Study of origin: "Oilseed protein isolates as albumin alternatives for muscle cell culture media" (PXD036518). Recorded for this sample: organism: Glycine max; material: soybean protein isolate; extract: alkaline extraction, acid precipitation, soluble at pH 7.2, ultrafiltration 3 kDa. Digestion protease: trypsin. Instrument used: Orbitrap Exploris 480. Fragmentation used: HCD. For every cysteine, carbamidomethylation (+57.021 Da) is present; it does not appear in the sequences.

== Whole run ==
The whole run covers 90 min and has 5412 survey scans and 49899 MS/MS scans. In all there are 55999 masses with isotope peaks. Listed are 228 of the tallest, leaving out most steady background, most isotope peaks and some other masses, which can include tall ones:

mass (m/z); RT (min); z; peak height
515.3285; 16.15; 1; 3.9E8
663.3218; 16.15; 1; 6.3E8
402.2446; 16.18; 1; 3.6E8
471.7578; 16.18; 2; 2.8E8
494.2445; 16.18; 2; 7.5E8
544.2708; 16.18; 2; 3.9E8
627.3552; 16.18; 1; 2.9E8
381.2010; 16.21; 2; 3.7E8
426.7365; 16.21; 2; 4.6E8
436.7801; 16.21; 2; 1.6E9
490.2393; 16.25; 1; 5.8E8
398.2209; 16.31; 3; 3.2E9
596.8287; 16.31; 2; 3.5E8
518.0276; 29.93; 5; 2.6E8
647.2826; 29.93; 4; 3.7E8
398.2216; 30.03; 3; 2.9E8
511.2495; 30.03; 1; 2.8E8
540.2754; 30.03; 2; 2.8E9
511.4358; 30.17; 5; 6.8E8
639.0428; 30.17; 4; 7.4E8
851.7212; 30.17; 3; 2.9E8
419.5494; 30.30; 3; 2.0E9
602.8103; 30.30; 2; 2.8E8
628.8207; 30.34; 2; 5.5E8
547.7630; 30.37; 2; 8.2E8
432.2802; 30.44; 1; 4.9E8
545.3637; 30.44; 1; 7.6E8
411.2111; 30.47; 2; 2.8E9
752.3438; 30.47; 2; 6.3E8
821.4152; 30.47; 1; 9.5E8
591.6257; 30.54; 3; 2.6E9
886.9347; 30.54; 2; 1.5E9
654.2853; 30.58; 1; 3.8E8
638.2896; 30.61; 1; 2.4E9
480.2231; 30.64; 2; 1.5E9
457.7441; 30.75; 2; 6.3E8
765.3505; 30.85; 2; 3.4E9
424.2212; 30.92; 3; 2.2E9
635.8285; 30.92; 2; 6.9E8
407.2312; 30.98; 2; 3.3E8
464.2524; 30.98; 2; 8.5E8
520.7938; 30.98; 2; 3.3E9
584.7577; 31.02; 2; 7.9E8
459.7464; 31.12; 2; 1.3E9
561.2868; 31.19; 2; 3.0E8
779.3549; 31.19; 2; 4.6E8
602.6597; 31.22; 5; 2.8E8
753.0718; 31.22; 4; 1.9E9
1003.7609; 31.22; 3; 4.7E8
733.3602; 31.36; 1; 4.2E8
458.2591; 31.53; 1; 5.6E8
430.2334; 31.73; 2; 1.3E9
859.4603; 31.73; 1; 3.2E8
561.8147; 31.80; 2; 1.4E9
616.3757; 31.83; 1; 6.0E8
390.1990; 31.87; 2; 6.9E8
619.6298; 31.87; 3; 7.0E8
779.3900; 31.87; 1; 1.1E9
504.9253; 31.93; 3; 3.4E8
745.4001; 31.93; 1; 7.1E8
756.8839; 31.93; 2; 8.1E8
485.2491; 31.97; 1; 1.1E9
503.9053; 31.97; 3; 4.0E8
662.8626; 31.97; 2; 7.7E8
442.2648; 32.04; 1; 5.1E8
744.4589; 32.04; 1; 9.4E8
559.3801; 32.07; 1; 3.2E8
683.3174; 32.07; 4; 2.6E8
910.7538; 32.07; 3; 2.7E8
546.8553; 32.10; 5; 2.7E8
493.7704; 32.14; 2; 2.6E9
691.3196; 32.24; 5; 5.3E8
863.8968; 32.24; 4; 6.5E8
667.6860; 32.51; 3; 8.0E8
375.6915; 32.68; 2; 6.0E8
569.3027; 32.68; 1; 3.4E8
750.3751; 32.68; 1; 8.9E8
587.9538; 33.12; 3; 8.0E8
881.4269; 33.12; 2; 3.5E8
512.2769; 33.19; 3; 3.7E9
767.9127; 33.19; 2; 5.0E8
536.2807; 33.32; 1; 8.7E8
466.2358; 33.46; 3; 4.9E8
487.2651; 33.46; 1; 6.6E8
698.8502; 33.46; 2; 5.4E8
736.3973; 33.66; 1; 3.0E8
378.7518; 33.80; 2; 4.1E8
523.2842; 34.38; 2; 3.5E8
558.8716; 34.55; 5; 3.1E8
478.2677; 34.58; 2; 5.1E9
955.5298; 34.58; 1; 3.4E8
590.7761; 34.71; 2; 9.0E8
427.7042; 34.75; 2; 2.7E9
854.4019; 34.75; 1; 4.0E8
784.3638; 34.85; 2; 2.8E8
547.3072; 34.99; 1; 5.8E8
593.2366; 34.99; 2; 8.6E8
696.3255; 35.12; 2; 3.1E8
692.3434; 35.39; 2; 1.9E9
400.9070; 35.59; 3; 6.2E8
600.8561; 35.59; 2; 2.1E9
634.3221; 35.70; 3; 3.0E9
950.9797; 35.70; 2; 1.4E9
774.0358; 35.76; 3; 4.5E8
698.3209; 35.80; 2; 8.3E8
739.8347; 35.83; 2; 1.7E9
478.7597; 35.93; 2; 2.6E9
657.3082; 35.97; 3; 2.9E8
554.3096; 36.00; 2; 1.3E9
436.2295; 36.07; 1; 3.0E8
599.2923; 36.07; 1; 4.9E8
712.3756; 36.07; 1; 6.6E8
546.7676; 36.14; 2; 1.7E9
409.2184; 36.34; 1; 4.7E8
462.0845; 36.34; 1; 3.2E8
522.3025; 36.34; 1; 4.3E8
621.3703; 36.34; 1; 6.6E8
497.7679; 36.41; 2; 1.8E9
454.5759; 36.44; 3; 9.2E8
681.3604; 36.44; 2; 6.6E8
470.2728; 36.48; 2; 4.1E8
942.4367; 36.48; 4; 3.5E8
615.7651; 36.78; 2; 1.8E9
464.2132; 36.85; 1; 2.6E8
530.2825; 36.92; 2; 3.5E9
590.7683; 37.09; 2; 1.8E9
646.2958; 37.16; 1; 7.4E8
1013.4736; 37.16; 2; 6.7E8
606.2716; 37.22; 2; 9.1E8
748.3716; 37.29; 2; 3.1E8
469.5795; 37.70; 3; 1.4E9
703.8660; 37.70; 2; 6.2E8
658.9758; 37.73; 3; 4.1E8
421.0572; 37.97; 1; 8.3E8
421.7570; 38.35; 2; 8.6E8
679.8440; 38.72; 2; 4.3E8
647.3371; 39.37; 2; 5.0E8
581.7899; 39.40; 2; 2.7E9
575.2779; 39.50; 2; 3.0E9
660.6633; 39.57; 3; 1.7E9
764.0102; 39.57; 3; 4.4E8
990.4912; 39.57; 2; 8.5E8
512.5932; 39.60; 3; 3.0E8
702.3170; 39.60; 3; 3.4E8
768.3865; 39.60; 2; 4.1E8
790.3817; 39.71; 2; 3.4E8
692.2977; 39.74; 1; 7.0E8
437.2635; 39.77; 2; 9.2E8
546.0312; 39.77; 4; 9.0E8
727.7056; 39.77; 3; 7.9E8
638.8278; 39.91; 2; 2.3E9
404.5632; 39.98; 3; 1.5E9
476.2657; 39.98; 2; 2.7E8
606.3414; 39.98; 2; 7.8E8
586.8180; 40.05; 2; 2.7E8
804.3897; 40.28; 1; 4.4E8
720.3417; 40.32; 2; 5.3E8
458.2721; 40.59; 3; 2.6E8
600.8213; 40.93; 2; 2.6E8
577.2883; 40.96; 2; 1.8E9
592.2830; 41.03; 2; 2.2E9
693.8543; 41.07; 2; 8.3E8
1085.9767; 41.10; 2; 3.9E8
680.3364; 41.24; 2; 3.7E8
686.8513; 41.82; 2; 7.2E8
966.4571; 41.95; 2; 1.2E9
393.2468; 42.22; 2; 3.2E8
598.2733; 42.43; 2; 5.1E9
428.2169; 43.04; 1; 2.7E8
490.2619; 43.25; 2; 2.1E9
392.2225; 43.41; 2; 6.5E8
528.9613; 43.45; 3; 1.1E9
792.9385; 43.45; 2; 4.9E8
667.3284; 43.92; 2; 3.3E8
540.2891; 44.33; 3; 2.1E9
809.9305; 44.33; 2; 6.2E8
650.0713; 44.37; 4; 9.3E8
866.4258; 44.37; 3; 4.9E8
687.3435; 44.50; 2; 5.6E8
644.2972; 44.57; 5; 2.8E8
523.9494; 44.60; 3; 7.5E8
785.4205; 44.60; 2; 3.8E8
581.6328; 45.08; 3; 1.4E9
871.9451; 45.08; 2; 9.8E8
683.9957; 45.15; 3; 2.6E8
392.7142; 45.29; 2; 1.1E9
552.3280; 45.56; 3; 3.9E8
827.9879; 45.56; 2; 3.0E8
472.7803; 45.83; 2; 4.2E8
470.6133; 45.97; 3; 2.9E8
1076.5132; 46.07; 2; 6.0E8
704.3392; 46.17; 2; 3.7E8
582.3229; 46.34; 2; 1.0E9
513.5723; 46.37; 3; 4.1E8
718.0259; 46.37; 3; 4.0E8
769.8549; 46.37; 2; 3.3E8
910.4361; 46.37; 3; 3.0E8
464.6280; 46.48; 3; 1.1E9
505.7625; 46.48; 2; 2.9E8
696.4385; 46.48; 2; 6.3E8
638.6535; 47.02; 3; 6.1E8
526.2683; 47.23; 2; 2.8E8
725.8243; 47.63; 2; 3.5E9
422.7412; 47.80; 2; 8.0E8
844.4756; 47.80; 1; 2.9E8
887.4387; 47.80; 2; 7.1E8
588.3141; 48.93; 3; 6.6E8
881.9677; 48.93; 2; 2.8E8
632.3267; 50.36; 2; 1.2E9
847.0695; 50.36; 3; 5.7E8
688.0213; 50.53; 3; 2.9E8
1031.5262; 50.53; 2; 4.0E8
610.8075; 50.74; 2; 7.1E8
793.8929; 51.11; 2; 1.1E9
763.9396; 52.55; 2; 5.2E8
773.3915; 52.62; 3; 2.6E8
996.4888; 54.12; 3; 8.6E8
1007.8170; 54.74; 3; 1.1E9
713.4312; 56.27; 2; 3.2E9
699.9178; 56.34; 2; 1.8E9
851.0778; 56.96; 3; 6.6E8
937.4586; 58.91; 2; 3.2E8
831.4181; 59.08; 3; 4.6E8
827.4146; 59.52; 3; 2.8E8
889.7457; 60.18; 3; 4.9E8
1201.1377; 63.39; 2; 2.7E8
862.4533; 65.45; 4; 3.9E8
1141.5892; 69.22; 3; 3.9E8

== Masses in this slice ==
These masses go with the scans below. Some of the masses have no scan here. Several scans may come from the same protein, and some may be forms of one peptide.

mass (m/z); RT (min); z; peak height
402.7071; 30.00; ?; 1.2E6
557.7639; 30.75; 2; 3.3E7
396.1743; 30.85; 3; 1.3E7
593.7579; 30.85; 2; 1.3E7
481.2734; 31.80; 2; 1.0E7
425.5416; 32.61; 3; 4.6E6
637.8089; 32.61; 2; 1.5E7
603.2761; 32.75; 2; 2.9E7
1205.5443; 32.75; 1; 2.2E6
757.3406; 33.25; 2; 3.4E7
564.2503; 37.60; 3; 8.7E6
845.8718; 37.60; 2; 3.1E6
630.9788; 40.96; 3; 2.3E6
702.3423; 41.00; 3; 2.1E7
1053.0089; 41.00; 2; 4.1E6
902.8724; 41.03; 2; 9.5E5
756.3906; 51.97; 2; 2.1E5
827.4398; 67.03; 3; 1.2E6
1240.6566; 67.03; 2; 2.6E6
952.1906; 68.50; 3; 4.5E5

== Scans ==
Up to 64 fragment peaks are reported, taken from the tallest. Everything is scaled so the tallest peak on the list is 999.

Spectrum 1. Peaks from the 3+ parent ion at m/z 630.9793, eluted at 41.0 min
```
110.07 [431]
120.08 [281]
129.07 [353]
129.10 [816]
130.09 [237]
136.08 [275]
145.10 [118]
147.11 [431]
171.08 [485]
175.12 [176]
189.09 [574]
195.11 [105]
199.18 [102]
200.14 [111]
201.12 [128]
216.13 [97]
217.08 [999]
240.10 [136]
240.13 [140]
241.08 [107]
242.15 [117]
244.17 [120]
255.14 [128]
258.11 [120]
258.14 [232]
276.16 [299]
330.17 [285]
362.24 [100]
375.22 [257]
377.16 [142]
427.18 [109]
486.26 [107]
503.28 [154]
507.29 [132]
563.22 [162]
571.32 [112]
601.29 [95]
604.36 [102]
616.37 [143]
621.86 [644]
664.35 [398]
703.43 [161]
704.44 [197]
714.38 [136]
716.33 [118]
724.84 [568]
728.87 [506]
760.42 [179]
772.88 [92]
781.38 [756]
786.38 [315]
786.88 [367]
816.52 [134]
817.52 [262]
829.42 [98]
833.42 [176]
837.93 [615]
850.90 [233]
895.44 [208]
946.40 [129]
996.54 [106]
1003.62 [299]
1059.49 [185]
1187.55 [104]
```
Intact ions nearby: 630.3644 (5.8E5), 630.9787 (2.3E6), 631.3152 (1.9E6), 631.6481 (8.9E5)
Assigned peaks: 147.11 [y1]; 276.16 [y2]; 375.22 [y3]; 503.28 [y4]; 616.37 [y5]; 833.42 [y7]; 724.84 [y12++]; 781.38 [y13++]; 837.93 [y14++]; 895.44 [y15++]; 217.08 [b2]; 330.17 [b3]; 129.10 [y1-H2O]; 130.09 [y1-NH3]; 258.14 [y2-H2O]; 486.26 [y4-NH3]; 716.33 [y12-NH3++]; 772.88 [y13-NH3++]; 829.42 [y14-NH3++]; 189.09 [a2]; 201.12 [internal LS]; 242.15 [internal IQ]
Match: TDLLSREDQGCIQVEK, 0.99
Source protein: Seed maturation protein PM41 (PM41, Q9SWB2)

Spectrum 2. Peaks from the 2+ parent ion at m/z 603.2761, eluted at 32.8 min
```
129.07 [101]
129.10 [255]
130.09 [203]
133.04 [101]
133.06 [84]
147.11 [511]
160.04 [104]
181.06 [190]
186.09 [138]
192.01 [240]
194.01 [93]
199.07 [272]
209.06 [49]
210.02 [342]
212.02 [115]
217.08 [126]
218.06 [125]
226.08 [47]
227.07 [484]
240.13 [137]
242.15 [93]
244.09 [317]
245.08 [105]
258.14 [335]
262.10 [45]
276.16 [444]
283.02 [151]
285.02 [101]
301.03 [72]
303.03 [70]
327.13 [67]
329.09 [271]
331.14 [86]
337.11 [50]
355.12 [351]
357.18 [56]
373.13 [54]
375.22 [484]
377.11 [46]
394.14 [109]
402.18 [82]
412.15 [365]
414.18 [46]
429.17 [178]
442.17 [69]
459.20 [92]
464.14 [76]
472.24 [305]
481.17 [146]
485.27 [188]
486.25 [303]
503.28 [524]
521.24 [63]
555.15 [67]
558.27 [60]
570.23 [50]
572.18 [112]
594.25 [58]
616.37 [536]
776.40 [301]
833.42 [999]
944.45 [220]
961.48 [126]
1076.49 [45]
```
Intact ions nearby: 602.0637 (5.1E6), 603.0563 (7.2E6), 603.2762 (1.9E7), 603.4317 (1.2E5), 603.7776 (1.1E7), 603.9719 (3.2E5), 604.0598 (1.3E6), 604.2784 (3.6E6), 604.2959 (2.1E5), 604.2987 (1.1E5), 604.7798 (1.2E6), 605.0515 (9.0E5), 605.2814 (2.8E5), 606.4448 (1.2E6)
Relative to scan 1, this peptide measures about 685.38 Da lighter. Shared peaks include scan 1's y1, y2, y3, y4, y5 and y7.
Assigned peaks: 147.11 [y1]; 276.16 [y2]; 375.22 [y3]; 503.28 [y4]; 616.37 [y5]; 776.40 [y6]; 833.42 [y7]; 961.48 [y8]; 1076.49 [y9]; 245.08 [b2]; 373.13 [b3]; 129.10 [y1-H2O]; 130.09 [y1-NH3]; 258.14 [y2-H2O]; 485.27 [y4-H2O]; 486.25 [y4-NH3]; 944.45 [y8-NH3]; 472.24 [y8-H2O++]; 227.07 [b2-H2O]; 355.12 [b3-H2O]; 412.15 [b4-H2O]; 572.18 [b5-H2O]; 217.08 [a2]; 186.09 [internal QG]; 218.06 [internal GC]; 242.15 [internal IQ]; 244.09 [internal DQ]; 331.14 [internal GCI]; 357.18 [internal QVE]; 402.18 [internal CIQ]; 459.20 [internal QGCI]; 133.04 [immonium C(cam)]
Match: EDQGCIQVEK, 0.99
Source protein: Seed maturation protein PM41 (PM41, Q9SWB2)

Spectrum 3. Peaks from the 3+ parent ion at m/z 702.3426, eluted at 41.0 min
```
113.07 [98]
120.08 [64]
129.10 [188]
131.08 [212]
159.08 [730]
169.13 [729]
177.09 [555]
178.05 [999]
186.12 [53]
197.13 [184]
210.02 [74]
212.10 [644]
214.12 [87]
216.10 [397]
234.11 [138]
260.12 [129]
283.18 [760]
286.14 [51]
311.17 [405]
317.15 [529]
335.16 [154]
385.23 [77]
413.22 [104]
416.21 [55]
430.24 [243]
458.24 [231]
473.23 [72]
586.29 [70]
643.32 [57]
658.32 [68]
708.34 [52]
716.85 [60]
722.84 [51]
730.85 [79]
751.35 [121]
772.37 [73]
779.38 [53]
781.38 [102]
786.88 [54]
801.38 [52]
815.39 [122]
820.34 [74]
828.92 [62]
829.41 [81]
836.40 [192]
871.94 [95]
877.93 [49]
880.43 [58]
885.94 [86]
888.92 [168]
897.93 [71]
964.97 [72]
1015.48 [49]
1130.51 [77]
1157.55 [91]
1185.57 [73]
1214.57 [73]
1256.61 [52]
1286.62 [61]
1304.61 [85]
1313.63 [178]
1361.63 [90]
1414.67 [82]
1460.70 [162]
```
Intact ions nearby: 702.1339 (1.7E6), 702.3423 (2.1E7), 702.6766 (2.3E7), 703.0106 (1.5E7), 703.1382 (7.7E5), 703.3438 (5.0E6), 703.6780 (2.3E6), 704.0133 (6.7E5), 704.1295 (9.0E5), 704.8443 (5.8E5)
Assigned peaks: 177.09 [y2]; 234.11 [y3]; 335.16 [y4]; 897.93 [y18++]; 212.10 [b3]; 311.17 [b4]; 458.24 [b5]; 586.29 [b7]; 643.32 [b8]; 1015.48 [b11]; 1130.51 [b12]; 751.35 [b15++]; 836.40 [b17++]; 885.94 [b18++]; 964.97 [b20++]; 159.08 [y2-H2O]; 216.10 [y3-H2O]; 317.15 [y4-H2O]; 416.21 [y5-H2O]; 473.23 [y6-H2O]; 722.84 [y14-H2O++]; 786.88 [y16-H2O++]; 815.39 [y17-H2O++]; 888.92 [y18-H2O++]; 283.18 [a4]; 430.24 [a5]; 169.13 [internal PV-CO]; 186.12 [internal GK]; 197.13 [internal PV]; 260.12 [internal TGT]; 286.14 [internal DLG]; 120.08 [immonium F]
Match: GGPVFGAGKDEDKQDLGVTGTG, 0.99
Source protein: Seed maturation protein PM41 (PM41, Q9SWB2)

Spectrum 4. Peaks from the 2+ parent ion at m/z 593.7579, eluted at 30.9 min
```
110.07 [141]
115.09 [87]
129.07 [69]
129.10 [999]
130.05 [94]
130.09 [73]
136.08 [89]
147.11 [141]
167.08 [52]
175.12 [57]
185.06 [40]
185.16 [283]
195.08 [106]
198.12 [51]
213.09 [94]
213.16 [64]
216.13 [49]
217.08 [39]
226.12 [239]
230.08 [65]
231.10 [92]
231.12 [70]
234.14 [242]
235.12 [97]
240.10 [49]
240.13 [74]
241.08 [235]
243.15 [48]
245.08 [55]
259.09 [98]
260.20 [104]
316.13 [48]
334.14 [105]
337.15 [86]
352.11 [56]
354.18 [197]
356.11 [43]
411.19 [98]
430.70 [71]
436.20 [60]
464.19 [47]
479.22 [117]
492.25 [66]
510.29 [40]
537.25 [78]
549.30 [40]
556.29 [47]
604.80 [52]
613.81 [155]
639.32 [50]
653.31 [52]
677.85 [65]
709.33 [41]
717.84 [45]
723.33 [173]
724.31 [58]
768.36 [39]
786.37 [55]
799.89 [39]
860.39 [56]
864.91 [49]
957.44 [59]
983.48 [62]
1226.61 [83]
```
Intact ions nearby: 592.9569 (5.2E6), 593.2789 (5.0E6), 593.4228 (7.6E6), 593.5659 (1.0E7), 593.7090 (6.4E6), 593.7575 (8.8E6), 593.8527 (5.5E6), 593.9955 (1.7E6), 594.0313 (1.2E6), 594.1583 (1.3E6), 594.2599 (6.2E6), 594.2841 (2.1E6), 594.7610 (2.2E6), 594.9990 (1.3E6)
Assigned peaks: 147.11 [y1]; 234.14 [y2]; 537.25 [y5]; 723.33 [y6]; 860.39 [y7]; 430.70 [y7++]; 957.44 [y8]; 479.22 [y8++]; 230.08 [b2]; 464.19 [b4]; 129.10 [y1-H2O]; 130.09 [y1-NH3]; 216.13 [y2-H2O]; 436.20 [a4]; 724.31 [internal PHWTSD]; 110.07 [immonium H]
Match: DNPHWTSDSK, 0.99
Source protein: Seed linoleate 13S-lipoxygenase-1 (LOX1.1, P08170) (or a close relative)

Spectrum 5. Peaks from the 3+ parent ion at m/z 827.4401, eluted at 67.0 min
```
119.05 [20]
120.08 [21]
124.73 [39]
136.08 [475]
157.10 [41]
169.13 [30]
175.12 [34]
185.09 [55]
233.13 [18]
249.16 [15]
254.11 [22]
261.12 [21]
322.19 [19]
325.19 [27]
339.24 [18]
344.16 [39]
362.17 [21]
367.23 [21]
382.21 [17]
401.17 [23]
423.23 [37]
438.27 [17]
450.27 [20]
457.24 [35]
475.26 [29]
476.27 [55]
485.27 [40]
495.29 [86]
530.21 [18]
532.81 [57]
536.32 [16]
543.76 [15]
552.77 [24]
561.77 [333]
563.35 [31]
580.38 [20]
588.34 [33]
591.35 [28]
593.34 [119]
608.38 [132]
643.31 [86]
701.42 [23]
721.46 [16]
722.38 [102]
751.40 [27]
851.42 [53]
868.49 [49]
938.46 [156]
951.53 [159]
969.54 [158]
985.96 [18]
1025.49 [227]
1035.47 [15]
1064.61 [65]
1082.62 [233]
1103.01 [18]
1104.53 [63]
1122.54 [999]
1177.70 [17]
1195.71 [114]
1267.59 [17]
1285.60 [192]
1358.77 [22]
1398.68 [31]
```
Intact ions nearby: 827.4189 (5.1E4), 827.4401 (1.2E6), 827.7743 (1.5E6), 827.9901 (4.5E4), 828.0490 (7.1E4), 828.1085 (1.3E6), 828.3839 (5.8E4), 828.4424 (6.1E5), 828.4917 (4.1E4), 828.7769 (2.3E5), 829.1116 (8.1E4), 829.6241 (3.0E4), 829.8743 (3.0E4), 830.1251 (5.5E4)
Assigned peaks: 175.12 [y1]; 322.19 [y2]; 423.23 [y3]; 536.32 [y4]; 593.34 [y5]; 722.38 [y6]; 851.42 [y7]; 938.46 [y8]; 1025.49 [y9]; 1122.54 [y10]; 561.77 [y10++]; 1285.60 [y11]; 643.31 [y11++]; 1398.68 [y12]; 367.23 [b4]; 495.29 [b5]; 608.38 [b6]; 868.49 [b8]; 969.54 [b9]; 1082.62 [b10]; 1195.71 [b11]; 1358.77 [b12]; 1104.53 [y10-H2O]; 552.77 [y10-H2O++]; 1267.59 [y11-H2O]; 591.35 [b6-NH3]; 951.53 [b9-H2O]; 1064.61 [b10-H2O]; 1177.70 [b11-H2O]; 339.24 [a4]; 580.38 [a6]; 157.10 [internal PS-CO]; 185.09 [internal PS]; 233.13 [internal PY-CO]; 261.12 [internal PY]; 325.19 [internal PVQ]; 344.16 [internal PYT-H2O]; 362.17 [internal PYT]; 382.21 [internal GPVQ]; 401.17 [internal PSSE]; 438.27 [internal PVQL]; 475.26 [internal LPYT]; 530.21 [internal PSSEE]; 588.34 [internal PYTLL]; 751.40 [internal PYTLLY]; 120.08 [immonium F]; 136.08 [immonium Y]
Match: LGPVQLPYTLLYPSSEEGLTFR, 0.99
Source protein: Seed linoleate 13S-lipoxygenase-1 (LOX1.1, P08170)

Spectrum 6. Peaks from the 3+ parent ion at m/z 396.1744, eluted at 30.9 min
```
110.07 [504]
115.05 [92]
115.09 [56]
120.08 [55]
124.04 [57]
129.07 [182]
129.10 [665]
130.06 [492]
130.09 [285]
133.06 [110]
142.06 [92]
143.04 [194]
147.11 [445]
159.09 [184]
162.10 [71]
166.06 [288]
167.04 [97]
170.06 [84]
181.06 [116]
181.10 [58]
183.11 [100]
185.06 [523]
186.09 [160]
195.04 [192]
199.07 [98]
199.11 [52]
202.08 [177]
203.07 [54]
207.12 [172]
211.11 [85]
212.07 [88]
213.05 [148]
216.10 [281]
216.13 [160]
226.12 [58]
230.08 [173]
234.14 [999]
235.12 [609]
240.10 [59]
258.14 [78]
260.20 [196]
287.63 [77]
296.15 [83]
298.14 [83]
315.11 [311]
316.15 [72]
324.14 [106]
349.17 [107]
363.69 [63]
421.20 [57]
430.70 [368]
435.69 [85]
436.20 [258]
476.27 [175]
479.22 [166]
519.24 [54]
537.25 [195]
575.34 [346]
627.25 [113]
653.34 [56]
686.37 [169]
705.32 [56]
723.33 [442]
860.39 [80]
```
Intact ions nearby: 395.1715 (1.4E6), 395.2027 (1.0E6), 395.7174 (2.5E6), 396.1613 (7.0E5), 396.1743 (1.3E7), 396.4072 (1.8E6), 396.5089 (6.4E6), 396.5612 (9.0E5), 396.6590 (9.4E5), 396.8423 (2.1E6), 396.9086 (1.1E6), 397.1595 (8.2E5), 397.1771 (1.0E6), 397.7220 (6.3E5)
The same neutral mass as scan 4, at another charge and at about the same time. The peaks in common include scan 4's b2, y1, y2, y5, y6, y7, y7++ and y8++.
Assigned peaks: 147.11 [y1]; 234.14 [y2]; 349.17 [y3]; 436.20 [y4]; 537.25 [y5]; 723.33 [y6]; 860.39 [y7]; 430.70 [y7++]; 479.22 [y8++]; 230.08 [b2]; 129.10 [y1-H2O]; 130.09 [y1-NH3]; 216.13 [y2-H2O]; 519.24 [y5-H2O]; 705.32 [y6-H2O]; 212.07 [b2-H2O]; 213.05 [b2-NH3]; 202.08 [a2]; 185.06 [internal SD-H2O]; 203.07 [internal SD]; 207.12 [internal PH-CO]; 235.12 [internal PH]; 296.15 [internal HW-CO]; 324.14 [internal HW]; 421.20 [internal PHW]; 110.07 [immonium H]; 159.09 [immonium W]
Match: DNPHWTSDSK, 0.99
Source protein: Seed linoleate 13S-lipoxygenase-1 (LOX1.1, P08170) (or a close relative)

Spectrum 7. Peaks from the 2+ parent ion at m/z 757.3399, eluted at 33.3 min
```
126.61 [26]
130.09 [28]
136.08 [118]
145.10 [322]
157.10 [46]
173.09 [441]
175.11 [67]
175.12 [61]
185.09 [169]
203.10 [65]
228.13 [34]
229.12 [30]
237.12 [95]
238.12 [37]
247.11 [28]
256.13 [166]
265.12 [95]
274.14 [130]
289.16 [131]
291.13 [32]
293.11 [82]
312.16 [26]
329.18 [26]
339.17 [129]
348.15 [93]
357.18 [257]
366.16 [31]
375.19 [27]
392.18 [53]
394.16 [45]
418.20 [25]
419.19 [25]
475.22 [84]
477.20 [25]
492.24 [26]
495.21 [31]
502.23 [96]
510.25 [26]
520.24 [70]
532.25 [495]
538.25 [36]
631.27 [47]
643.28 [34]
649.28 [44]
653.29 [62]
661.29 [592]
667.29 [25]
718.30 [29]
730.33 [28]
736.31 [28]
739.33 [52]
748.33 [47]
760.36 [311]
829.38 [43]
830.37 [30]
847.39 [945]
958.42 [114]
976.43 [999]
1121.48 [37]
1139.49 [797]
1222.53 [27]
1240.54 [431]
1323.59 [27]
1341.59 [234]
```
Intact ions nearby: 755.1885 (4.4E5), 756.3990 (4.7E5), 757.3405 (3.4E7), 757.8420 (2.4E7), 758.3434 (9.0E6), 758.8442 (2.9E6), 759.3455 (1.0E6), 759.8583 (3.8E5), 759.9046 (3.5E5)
Assigned peaks: 175.12 [y1]; 289.16 [y2]; 418.20 [y3]; 475.22 [y4]; 532.25 [y5]; 661.29 [y6]; 760.36 [y7]; 847.39 [y8]; 976.43 [y9]; 1139.49 [y10]; 1240.54 [y11]; 1341.59 [y12]; 173.09 [b2]; 274.14 [b3]; 375.19 [b4]; 538.25 [b5]; 667.29 [b6]; 643.28 [y6-H2O]; 829.38 [y8-H2O]; 830.37 [y8-NH3]; 958.42 [y9-H2O]; 1121.48 [y10-H2O]; 1222.53 [y11-H2O]; 1323.59 [y12-H2O]; 256.13 [b3-H2O]; 357.18 [b4-H2O]; 520.24 [b5-H2O]; 649.28 [b6-H2O]; 736.31 [b7-H2O]; 145.10 [a2]; 510.25 [a5]; 748.33 [parent-H2O++]; 175.11 [internal TT-CO]; 185.09 [internal TT-H2O]; 203.10 [internal TT]; 229.12 [internal VE]; 237.12 [internal TY-CO]; 247.11 [internal TY-H2O]; 265.12 [internal TY]; 293.11 [internal YE]; 348.15 [internal TTY-H2O]; 366.16 [internal TTY]; 394.16 [internal TYE]; 495.21 [internal TTYE]; 136.08 [immonium Y]
Match: TATTYESVEGGENR, 0.99
Source protein: Seed maturation protein PM41 (PM41, Q9SWB2)

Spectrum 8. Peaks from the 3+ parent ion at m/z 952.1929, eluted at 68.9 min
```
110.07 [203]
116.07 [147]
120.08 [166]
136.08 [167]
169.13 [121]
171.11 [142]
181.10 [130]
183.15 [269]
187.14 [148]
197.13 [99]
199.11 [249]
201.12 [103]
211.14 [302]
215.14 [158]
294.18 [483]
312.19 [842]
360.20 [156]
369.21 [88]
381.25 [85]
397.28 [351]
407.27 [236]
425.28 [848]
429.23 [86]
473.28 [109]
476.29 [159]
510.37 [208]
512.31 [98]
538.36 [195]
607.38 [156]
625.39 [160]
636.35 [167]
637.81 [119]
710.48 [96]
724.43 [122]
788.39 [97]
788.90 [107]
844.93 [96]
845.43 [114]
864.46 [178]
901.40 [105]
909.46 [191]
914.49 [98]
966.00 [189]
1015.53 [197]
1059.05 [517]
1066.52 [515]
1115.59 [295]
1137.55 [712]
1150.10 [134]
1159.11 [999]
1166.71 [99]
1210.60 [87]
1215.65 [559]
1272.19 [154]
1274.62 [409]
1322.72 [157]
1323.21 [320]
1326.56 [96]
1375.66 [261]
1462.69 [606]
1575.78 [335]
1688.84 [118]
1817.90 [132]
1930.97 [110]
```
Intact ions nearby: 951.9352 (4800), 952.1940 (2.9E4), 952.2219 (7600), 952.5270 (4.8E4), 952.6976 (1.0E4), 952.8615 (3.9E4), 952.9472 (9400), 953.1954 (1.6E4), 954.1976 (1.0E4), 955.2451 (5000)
Assigned peaks: 360.20 [y3]; 473.28 [y4]; 636.35 [y5]; 864.46 [y7]; 1066.52 [y9]; 1137.55 [y10]; 1274.62 [y11]; 637.81 [y11++]; 1375.66 [y12]; 1462.69 [y13]; 1575.78 [y14]; 788.39 [y14++]; 844.93 [y15++]; 1817.90 [y16]; 909.46 [y16++]; 966.00 [y17++]; 1015.53 [y18++]; 1059.05 [y19++]; 1115.59 [y20++]; 1159.11 [y21++]; 1215.65 [y22++]; 1272.19 [y23++]; 1322.72 [y24++]; 914.49 [y25+++]; 211.14 [b2]; 312.19 [b3]; 425.28 [b4]; 538.36 [b5]; 625.39 [b6]; 1166.71 [b11]; 1150.10 [y21-H2O++]; 294.18 [b3-H2O]; 407.27 [b4-H2O]; 607.38 [b6-H2O]; 183.15 [a2]; 397.28 [a4]; 510.37 [a5]; 171.11 [internal LG]; 181.10 [internal PT-H2O]; 187.14 [internal TL-CO]; 197.13 [internal TL-H2O]; 199.11 [internal PT]; 201.12 [internal IS]; 215.14 [internal TL]; 429.23 [internal SVIE]; 512.31 [internal PTLIS]; 110.07 [immonium H]; 136.08 [immonium Y]; 788.90 [y14++ M+1]; 845.43 [y15++ M+1]; 1323.21 [y24++ M+1]
Match: LPTLISLSVIEILSTHASDEVYLGQR, 0.99
Source protein: Seed linoleate 13S-lipoxygenase-1 (LOX1.1, P08170)

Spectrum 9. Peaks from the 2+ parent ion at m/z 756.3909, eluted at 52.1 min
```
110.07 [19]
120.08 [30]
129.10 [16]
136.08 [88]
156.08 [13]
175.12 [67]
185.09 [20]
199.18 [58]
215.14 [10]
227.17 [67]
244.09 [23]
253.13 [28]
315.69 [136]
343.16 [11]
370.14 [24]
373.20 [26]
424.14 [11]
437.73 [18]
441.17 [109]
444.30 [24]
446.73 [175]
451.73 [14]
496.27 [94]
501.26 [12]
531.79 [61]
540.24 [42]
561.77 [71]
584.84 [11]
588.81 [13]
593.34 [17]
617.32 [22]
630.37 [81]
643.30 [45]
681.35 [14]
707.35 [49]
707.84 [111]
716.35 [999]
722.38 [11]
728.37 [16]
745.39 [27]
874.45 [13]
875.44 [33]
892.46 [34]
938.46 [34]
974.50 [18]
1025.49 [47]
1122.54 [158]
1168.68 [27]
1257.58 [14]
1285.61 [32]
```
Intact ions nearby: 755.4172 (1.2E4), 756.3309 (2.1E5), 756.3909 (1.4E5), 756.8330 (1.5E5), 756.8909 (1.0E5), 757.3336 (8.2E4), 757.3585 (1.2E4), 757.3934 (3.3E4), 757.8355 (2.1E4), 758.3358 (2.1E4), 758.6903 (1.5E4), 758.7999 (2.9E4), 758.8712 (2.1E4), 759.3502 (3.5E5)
Relative to scan 5, this peptide measures about 968.53 Da lighter. Shared peaks include that scan's y5, y6, y8, y9, y10, y10++, y11 and y11++. Moved by the same mass: scan 5's b11 to 227.17 (b2 here).
Assigned peaks: 175.12 [y1]; 593.34 [y5]; 722.38 [y6]; 938.46 [y8]; 1025.49 [y9]; 1122.54 [y10]; 561.77 [y10++]; 1285.61 [y11]; 643.30 [y11++]; 227.17 [b2]; 199.18 [a2]; 120.08 [immonium F]; 136.08 [immonium Y]
Match: LLYPSSEEGLTFR, 0.99
Source protein: Seed linoleate 13S-lipoxygenase-1 (LOX1.1, P08170) (or a close relative)

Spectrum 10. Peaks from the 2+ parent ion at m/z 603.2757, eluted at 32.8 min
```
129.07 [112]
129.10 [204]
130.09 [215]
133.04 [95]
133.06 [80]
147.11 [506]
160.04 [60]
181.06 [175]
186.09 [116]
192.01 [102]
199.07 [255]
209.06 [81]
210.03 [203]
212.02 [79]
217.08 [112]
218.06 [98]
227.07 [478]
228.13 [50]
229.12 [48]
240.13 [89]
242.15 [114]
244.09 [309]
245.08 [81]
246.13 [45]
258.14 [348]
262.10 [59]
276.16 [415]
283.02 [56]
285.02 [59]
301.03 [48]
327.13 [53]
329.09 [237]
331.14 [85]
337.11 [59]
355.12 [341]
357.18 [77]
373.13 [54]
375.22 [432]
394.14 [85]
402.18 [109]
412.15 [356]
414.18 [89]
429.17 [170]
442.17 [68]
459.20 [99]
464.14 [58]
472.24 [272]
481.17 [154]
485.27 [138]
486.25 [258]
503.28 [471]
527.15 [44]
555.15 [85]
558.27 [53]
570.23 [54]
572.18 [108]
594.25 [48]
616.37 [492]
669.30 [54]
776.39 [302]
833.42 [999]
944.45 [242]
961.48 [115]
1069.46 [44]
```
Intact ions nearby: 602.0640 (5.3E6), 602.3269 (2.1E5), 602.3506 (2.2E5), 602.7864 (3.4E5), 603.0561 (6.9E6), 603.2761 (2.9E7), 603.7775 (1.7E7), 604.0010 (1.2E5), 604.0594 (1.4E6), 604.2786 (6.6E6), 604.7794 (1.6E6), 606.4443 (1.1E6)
Same precursor as scan 2 and at about the same time. Shared peaks include scan 2's y1, y2, y3, y4, y5, y6, y7 and y8.
Assigned peaks: 147.11 [y1]; 276.16 [y2]; 375.22 [y3]; 503.28 [y4]; 616.37 [y5]; 776.39 [y6]; 833.42 [y7]; 961.48 [y8]; 245.08 [b2]; 373.13 [b3]; 129.10 [y1-H2O]; 130.09 [y1-NH3]; 258.14 [y2-H2O]; 485.27 [y4-H2O]; 486.25 [y4-NH3]; 944.45 [y8-NH3]; 472.24 [y8-H2O++]; 227.07 [b2-H2O]; 355.12 [b3-H2O]; 412.15 [b4-H2O]; 572.18 [b5-H2O]; 217.08 [a2]; 186.09 [internal QG]; 218.06 [internal GC]; 228.13 [internal QV]; 229.12 [internal VE]; 242.15 [internal IQ]; 244.09 [internal DQ]; 331.14 [internal GCI]; 357.18 [internal QVE]; 402.18 [internal CIQ]; 459.20 [internal QGCI]; 133.04 [immonium C(cam)]
Match: EDQGCIQVEK, 0.99
Source protein: Seed maturation protein PM41 (PM41, Q9SWB2)

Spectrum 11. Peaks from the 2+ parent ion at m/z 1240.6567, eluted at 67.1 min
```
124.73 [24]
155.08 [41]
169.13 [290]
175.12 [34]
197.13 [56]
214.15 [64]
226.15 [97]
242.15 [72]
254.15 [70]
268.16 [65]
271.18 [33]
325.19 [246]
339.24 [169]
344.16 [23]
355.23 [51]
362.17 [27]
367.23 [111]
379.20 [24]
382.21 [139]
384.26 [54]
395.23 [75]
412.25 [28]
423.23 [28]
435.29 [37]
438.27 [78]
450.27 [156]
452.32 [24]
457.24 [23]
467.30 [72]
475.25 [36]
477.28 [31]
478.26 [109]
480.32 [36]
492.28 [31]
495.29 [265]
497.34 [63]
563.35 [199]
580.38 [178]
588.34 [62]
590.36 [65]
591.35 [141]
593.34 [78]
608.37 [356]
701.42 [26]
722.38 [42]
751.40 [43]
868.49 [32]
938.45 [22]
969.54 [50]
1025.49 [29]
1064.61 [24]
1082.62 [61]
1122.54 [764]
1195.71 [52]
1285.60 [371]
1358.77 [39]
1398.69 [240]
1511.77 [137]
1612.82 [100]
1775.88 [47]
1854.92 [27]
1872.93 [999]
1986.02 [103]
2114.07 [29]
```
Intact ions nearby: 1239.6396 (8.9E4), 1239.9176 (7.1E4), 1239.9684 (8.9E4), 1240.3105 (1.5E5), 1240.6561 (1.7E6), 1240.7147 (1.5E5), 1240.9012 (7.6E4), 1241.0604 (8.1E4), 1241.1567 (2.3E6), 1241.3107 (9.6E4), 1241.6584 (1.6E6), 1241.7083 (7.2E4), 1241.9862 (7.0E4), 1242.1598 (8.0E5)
The same neutral mass as scan 5, at another charge and at about the same time. Recurring here: scan 5's y3, y5, y6, y8, y9, y10, y11 and y12.
Assigned peaks: 175.12 [y1]; 423.23 [y3]; 593.34 [y5]; 722.38 [y6]; 938.45 [y8]; 1025.49 [y9]; 1122.54 [y10]; 1285.60 [y11]; 1398.69 [y12]; 1511.77 [y13]; 1612.82 [y14]; 1775.88 [y15]; 1872.93 [y16]; 1986.02 [y17]; 2114.07 [y18]; 268.16 [b3]; 367.23 [b4]; 495.29 [b5]; 608.37 [b6]; 868.49 [b8]; 969.54 [b9]; 1082.62 [b10]; 1195.71 [b11]; 1358.77 [b12]; 1854.92 [y16-H2O]; 477.28 [b5-H2O]; 478.26 [b5-NH3]; 590.36 [b6-H2O]; 591.35 [b6-NH3]; 1064.61 [b10-H2O]; 339.24 [a4]; 467.30 [a5]; 580.38 [a6]; 155.08 [internal GP]; 169.13 [internal PV-CO]; 197.13 [internal PV]; 214.15 [internal QL-CO]; 242.15 [internal QL]; 254.15 [internal GPV]; 325.19 [internal PVQ]; 344.16 [internal PYT-H2O]; 362.17 [internal PYT]; 382.21 [internal GPVQ]; 438.27 [internal PVQL]; 475.25 [internal LPYT]; 588.34 [internal PYTLL]; 751.40 [internal PYTLLY]
Match: LGPVQLPYTLLYPSSEEGLTFR, 0.99
Source protein: Seed linoleate 13S-lipoxygenase-1 (LOX1.1, P08170)

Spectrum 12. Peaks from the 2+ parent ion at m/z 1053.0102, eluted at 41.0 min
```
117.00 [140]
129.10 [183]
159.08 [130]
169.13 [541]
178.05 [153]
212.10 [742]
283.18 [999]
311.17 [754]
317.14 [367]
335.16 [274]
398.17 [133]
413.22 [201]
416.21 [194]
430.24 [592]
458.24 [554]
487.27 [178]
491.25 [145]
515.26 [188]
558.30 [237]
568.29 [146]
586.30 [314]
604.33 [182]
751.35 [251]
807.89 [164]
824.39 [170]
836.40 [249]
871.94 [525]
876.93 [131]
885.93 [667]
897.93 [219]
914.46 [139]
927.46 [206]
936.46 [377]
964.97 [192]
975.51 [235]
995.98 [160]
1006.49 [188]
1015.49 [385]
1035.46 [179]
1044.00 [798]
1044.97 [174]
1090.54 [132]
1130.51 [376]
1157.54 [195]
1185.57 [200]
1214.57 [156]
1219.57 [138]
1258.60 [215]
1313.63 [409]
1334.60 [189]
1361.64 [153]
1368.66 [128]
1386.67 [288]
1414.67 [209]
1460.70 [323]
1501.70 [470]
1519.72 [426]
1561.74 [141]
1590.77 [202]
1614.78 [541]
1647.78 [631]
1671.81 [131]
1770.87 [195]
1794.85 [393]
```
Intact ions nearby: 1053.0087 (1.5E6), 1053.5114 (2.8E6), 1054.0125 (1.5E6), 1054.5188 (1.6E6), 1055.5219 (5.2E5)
Same neutral mass as scan 3, at another charge and at about the same time. Shared peaks include scan 3's b11, b12, b15++, b17++, b18++, b20++, y4 and y18++.
Assigned peaks: 335.16 [y4]; 491.25 [y6]; 604.33 [y7]; 975.51 [y10]; 1090.54 [y11]; 1219.57 [y12]; 1334.60 [y13]; 1519.72 [y15]; 1590.77 [y16]; 1647.78 [y17]; 824.39 [y17++]; 1794.85 [y18]; 897.93 [y18++]; 995.98 [y20++]; 212.10 [b3]; 311.17 [b4]; 458.24 [b5]; 515.26 [b6]; 586.30 [b7]; 1015.49 [b11]; 1130.51 [b12]; 1258.60 [b13]; 1386.67 [b14]; 1501.70 [b15]; 751.35 [b15++]; 1614.78 [b16]; 807.89 [b16++]; 1671.81 [b17]; 836.40 [b17++]; 1770.87 [b18]; 885.93 [b18++]; 936.46 [b19++]; 964.97 [b20++]; 159.08 [y2-H2O]; 317.14 [y4-H2O]; 416.21 [y5-H2O]; 568.29 [b7-H2O]; 1368.66 [b14-H2O]; 876.93 [b18-H2O++]; 927.46 [b19-H2O++]; 1006.49 [b21-H2O++]; 283.18 [a4]; 430.24 [a5]; 487.27 [a6]; 558.30 [a7]; 1044.00 [parent-H2O++]
Match: GGPVFGAGKDEDKQDLGVTGTG, 0.99
Source protein: Seed maturation protein PM41 (PM41, Q9SWB2)

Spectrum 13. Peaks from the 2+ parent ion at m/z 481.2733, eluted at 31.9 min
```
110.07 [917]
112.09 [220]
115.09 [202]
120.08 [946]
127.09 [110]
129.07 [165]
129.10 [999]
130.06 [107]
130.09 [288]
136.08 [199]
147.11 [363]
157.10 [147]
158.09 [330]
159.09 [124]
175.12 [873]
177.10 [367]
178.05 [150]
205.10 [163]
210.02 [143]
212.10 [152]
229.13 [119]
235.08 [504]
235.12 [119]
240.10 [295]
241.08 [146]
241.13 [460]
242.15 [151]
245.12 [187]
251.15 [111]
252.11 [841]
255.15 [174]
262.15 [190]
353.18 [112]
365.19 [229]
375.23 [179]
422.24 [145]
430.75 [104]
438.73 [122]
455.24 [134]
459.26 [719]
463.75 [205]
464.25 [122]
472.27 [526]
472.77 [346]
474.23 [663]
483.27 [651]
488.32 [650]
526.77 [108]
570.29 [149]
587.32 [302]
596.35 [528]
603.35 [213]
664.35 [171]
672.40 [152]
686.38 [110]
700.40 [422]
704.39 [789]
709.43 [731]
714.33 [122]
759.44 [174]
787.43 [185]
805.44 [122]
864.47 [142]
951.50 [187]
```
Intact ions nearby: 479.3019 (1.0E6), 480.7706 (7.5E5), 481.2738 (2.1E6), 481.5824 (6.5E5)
Assigned peaks: 175.12 [y1]; 262.15 [y2]; 375.23 [y3]; 488.32 [y4]; 603.35 [y5]; 704.39 [y6]; 430.75 [y7++]; 474.23 [b4]; 587.32 [b5]; 700.40 [b6]; 787.43 [b7]; 158.09 [y1-NH3]; 245.12 [y2-NH3]; 686.38 [y6-H2O]; 422.24 [y7-NH3++]; 241.13 [b2-NH3]; 570.29 [b5-NH3]; 672.40 [a6]; 759.44 [a7]; 472.27 [parent-H2O++]; 472.77 [parent-NH3++]; 112.09 [immonium R-NH3]
Match: TRTDLLSR, 0.99
Source protein: Seed maturation protein PM41 (PM41, Q9SWB2)

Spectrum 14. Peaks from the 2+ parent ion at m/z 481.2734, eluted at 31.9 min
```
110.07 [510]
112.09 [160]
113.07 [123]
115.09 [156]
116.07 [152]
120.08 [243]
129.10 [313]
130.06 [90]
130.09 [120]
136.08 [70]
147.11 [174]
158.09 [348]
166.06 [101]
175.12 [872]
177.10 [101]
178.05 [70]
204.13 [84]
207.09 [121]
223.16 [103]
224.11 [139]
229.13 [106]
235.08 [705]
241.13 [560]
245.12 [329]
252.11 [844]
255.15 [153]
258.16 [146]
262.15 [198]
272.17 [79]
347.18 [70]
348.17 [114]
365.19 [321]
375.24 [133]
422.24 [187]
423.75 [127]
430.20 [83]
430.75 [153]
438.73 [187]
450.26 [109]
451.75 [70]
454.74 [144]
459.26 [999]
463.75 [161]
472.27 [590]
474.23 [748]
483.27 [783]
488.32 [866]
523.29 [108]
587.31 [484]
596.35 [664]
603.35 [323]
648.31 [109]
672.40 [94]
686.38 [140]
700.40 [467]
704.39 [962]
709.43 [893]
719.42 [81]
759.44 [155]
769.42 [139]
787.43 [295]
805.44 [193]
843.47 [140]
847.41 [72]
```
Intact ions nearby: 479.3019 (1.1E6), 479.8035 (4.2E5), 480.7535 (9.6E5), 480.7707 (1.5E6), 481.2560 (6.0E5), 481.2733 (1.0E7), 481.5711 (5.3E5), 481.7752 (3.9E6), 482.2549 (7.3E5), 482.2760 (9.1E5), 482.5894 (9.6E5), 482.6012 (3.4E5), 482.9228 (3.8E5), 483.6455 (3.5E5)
Same precursor as scan 13 and at about the same time. Shared peaks include scan 13's b7, y1, y2, y3, y4, y5, y6 and y7++.
Assigned peaks: 175.12 [y1]; 262.15 [y2]; 375.24 [y3]; 488.32 [y4]; 603.35 [y5]; 704.39 [y6]; 430.75 [y7++]; 258.16 [b2]; 474.23 [b4]; 587.31 [b5]; 700.40 [b6]; 787.43 [b7]; 158.09 [y1-NH3]; 245.12 [y2-NH3]; 686.38 [y6-H2O]; 843.47 [y7-NH3]; 422.24 [y7-NH3++]; 241.13 [b2-NH3]; 769.42 [b7-H2O]; 672.40 [a6]; 759.44 [a7]; 472.27 [parent-H2O++]; 112.09 [immonium R-NH3]
Match: TRTDLLSR, 0.99
Source protein: Seed maturation protein PM41 (PM41, Q9SWB2)

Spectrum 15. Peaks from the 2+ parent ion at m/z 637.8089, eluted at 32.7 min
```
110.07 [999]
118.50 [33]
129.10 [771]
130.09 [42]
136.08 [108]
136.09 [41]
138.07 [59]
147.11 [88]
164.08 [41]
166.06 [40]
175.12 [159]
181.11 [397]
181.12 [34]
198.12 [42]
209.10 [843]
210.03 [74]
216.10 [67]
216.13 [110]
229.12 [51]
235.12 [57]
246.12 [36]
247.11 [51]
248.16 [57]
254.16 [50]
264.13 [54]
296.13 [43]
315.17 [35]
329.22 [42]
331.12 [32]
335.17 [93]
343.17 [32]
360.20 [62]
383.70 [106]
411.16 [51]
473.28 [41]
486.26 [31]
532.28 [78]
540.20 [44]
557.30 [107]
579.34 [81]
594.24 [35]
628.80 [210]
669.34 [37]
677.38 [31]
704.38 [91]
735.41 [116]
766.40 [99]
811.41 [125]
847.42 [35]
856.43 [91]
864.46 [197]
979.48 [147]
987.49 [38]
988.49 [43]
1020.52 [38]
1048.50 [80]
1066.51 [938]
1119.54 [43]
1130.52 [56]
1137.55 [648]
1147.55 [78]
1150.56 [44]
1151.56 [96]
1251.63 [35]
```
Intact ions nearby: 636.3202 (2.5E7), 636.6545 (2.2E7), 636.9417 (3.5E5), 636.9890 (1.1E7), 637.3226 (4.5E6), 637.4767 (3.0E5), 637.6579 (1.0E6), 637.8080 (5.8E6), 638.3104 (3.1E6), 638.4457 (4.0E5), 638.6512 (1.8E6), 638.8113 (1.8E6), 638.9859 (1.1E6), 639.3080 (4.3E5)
Relative to scan 8, this peptide measures about 1579.95 Da lighter. The peaks in common include scan 8's y3, y4, y7, y9 and y10.
Assigned peaks: 175.12 [y1]; 360.20 [y3]; 473.28 [y4]; 735.41 [y6]; 864.46 [y7]; 979.48 [y8]; 1066.51 [y9]; 1137.55 [y10]; 209.10 [b2]; 296.13 [b3]; 411.16 [b4]; 540.20 [b5]; 343.17 [y3-NH3]; 1048.50 [y9-H2O]; 1119.54 [y10-H2O]; 181.11 [a2]; 628.80 [parent-H2O++]; 229.12 [internal EV]; 110.07 [immonium H]; 136.08 [immonium Y]
Match: HASDEVYLGQR, 0.99
Source protein: Seed linoleate 13S-lipoxygenase-1 (LOX1.1, P08170) (or a close relative)

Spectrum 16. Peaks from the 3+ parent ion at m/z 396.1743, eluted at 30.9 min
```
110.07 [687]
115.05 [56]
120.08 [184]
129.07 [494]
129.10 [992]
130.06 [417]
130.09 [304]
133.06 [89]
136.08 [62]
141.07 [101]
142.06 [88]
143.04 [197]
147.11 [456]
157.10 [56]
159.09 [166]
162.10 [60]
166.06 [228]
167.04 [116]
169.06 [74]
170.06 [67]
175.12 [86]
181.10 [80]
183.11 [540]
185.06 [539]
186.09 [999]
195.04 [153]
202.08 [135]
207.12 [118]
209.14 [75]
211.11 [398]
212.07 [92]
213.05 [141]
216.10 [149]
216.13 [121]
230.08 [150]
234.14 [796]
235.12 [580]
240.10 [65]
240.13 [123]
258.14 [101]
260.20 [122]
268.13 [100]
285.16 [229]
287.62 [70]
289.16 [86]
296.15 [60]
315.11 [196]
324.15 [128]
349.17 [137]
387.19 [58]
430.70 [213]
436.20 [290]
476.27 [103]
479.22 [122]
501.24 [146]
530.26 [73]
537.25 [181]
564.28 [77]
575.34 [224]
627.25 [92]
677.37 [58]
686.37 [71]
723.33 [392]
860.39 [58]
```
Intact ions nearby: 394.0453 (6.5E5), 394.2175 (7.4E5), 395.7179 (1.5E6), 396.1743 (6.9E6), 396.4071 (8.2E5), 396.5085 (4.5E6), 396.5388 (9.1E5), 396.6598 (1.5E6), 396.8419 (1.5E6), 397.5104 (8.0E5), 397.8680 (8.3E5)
The same neutral mass as scan 4, in a different charge state and at about the same time. The peaks in common include that scan's b2, y1, y2, y5, y6, y7, y7++ and y8++.
Assigned peaks: 147.11 [y1]; 234.14 [y2]; 349.17 [y3]; 436.20 [y4]; 537.25 [y5]; 723.33 [y6]; 860.39 [y7]; 430.70 [y7++]; 479.22 [y8++]; 230.08 [b2]; 129.10 [y1-H2O]; 130.09 [y1-NH3]; 216.13 [y2-H2O]; 212.07 [b2-H2O]; 213.05 [b2-NH3]; 202.08 [a2]; 110.07 [immonium H]; 159.09 [immonium W]
Match: DNPHWTSDSK, 0.99
Source protein: Seed linoleate 13S-lipoxygenase-1 (LOX1.1, P08170) (or a close relative)

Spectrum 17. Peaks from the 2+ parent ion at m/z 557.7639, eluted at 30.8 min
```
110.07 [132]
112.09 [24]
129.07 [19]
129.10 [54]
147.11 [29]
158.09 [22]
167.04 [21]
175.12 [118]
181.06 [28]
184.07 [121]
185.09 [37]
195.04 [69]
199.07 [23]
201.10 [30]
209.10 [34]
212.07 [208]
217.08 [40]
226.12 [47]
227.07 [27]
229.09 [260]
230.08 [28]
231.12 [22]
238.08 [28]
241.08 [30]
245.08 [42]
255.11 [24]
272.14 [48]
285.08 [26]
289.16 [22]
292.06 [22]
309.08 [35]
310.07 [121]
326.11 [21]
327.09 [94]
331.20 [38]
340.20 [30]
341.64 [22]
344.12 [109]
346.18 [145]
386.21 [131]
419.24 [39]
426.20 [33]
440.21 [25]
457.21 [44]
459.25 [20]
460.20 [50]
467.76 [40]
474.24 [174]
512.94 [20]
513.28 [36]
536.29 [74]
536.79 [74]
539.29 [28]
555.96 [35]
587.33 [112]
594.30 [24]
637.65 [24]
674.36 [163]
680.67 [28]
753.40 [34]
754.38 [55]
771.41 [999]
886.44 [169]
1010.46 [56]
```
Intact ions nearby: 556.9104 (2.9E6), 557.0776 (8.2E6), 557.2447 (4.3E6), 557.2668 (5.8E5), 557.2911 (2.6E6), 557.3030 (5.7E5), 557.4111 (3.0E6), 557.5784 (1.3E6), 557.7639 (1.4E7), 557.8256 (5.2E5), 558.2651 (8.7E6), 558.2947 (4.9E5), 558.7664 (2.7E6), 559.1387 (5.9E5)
Assigned peaks: 175.12 [y1]; 289.16 [y2]; 346.18 [y3]; 474.24 [y4]; 587.33 [y5]; 674.36 [y6]; 771.41 [y7]; 386.21 [y7++]; 886.44 [y8]; 229.09 [b2]; 344.12 [b3]; 158.09 [y1-NH3]; 272.14 [y2-NH3]; 457.21 [y4-NH3]; 753.40 [y7-H2O]; 754.38 [y7-NH3]; 212.07 [b2-NH3]; 326.11 [b3-H2O]; 327.09 [b3-NH3]; 201.10 [a2]; 185.09 [internal PS]; 230.08 [internal ND]; 112.09 [immonium R-NH3]
Match: NNDPSLQGNR, 0.99
Source protein: Seed linoleate 13S-lipoxygenase-1 (LOX1.1, P08170)

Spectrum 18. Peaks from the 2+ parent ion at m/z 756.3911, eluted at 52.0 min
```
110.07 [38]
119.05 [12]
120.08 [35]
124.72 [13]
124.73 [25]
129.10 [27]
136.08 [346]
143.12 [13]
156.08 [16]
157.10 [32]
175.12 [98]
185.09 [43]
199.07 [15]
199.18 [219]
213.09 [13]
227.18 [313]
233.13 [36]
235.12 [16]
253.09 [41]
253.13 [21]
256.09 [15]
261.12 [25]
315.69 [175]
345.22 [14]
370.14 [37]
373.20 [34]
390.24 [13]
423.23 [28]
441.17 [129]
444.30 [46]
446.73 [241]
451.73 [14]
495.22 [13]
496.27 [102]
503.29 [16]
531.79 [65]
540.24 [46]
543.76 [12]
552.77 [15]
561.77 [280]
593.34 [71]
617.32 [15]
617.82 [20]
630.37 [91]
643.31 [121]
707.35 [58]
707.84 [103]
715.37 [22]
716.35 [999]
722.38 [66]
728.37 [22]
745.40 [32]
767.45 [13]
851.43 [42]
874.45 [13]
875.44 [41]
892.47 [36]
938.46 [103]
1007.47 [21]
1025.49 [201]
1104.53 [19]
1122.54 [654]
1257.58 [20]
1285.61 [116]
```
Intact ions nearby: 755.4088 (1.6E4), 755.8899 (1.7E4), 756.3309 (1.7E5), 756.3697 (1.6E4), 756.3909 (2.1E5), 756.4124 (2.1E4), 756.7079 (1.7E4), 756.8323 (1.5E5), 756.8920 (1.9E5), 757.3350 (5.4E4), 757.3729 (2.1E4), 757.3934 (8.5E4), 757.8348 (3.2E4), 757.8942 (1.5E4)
Same precursor as scan 9 and at about the same time. The peaks in common include that scan's y5, y6, y8, y9, y10, y10++, y11 and y11++.
Assigned peaks: 175.12 [y1]; 423.23 [y3]; 593.34 [y5]; 722.38 [y6]; 851.43 [y7]; 938.46 [y8]; 1025.49 [y9]; 1122.54 [y10]; 561.77 [y10++]; 1285.61 [y11]; 643.31 [y11++]; 227.18 [b2]; 390.24 [b3]; 1104.53 [y10-H2O]; 552.77 [y10-H2O++]; 199.18 [a2]; 157.10 [internal PS-CO]; 185.09 [internal PS]; 233.13 [internal YP-CO]; 261.12 [internal YP]; 120.08 [immonium F]; 136.08 [immonium Y]
Match: LLYPSSEEGLTFR, 0.99
Source protein: Seed linoleate 13S-lipoxygenase-1 (LOX1.1, P08170) (or a close relative)

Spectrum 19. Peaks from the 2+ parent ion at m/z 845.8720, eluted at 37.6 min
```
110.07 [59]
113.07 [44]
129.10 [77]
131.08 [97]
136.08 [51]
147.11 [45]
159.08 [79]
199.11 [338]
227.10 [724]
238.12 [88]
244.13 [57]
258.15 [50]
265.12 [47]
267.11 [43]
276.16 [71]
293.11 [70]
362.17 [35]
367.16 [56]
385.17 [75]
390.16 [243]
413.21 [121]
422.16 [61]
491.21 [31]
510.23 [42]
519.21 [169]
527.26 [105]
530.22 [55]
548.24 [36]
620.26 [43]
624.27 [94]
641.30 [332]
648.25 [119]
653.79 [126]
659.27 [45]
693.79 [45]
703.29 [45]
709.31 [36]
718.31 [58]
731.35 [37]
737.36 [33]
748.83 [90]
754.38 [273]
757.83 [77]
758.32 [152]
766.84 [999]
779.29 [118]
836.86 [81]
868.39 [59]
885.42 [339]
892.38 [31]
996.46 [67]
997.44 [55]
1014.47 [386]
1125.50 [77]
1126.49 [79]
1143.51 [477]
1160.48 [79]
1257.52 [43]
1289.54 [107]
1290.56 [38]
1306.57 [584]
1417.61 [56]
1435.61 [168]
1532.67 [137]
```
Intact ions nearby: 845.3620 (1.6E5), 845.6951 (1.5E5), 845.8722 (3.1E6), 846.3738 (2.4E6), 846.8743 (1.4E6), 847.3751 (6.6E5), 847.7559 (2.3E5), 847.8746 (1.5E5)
Assigned peaks: 147.11 [y1]; 276.16 [y2]; 413.21 [y3]; 527.26 [y4]; 641.30 [y5]; 754.38 [y6]; 885.42 [y7]; 1014.47 [y8]; 1143.51 [y9]; 1306.57 [y10]; 653.79 [y10++]; 1435.61 [y11]; 718.31 [y11++]; 1532.67 [y12]; 766.84 [y12++]; 159.08 [b2]; 385.17 [b4]; 548.24 [b5]; 129.10 [y1-H2O]; 258.15 [y2-H2O]; 510.23 [y4-NH3]; 624.27 [y5-NH3]; 737.36 [y6-NH3]; 868.39 [y7-NH3]; 996.46 [y8-H2O]; 997.44 [y8-NH3]; 1125.50 [y9-H2O]; 1126.49 [y9-NH3]; 1289.54 [y10-NH3]; 1417.61 [y11-H2O]; 709.31 [y11-H2O++]; 757.83 [y12-H2O++]; 758.32 [y12-NH3++]; 238.12 [b3-H2O]; 367.16 [b4-H2O]; 530.22 [b5-H2O]; 659.27 [b6-H2O]; 131.08 [a2]; 836.86 [parent-H2O++]; 199.11 [internal TP]; 227.10 [internal PE]; 265.12 [internal EY-CO]; 267.11 [internal HE]; 293.11 [internal EY]; 390.16 [internal PEY]; 422.16 [internal EYE]; 491.21 [internal TPEY]; 519.21 [internal PEYE]; 648.25 [internal PEYEE]; 779.29 [internal PEYEEM]; 110.07 [immonium H]; 136.08 [immonium Y]
Match: GTPEYEEMINNHEK, 0.99
Source protein: Seed linoleate 13S-lipoxygenase-1 (LOX1.1, P08170)

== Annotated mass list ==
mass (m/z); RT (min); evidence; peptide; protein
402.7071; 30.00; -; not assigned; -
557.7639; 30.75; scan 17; NNDPSLQGNR; LOX1.1
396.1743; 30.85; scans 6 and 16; DNPHWTSDSK; LOX1.1 (or a close relative)
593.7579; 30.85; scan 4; DNPHWTSDSK; LOX1.1 (or a close relative)
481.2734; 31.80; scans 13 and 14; TRTDLLSR; PM41
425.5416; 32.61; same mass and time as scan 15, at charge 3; HASDEVYLGQR; LOX1.1 (or a close relative)
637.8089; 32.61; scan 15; HASDEVYLGQR; LOX1.1 (or a close relative)
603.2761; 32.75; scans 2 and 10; EDQGCIQVEK; PM41
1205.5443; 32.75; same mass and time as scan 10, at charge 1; EDQGCIQVEK; PM41
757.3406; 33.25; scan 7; TATTYESVEGGENR; PM41
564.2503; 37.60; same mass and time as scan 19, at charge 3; GTPEYEEMINNHEK; LOX1.1
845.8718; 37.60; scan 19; GTPEYEEMINNHEK; LOX1.1
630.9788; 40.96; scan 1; TDLLSREDQGCIQVEK; PM41
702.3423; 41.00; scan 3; GGPVFGAGKDEDKQDLGVTGTG; PM41
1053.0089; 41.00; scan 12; GGPVFGAGKDEDKQDLGVTGTG; PM41
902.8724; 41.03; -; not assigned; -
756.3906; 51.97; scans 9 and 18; LLYPSSEEGLTFR; LOX1.1 (or a close relative)
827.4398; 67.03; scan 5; LGPVQLPYTLLYPSSEEGLTFR; LOX1.1
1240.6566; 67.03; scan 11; LGPVQLPYTLLYPSSEEGLTFR; LOX1.1
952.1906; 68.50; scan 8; LPTLISLSVIEILSTHASDEVYLGQR; LOX1.1

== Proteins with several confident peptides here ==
- Scans 1, 2, 3, 7, 10, 12, 13 and 14: 5 peptides of Seed maturation protein PM41 (PM41, Q9SWB2). These scans cover residues 14-45 and 57-78 of its 78 residues.
- Scans 4, 5, 6, 8, 9, 11, 15, 16, 17, 18 and 19: 7 peptides of Seed linoleate 13S-lipoxygenase-1 (LOX1.1, P08170). These scans cover residues 719-732, 742-777 and 800-831 of its 839 residues. 3 of the peptides could also come from a close relative.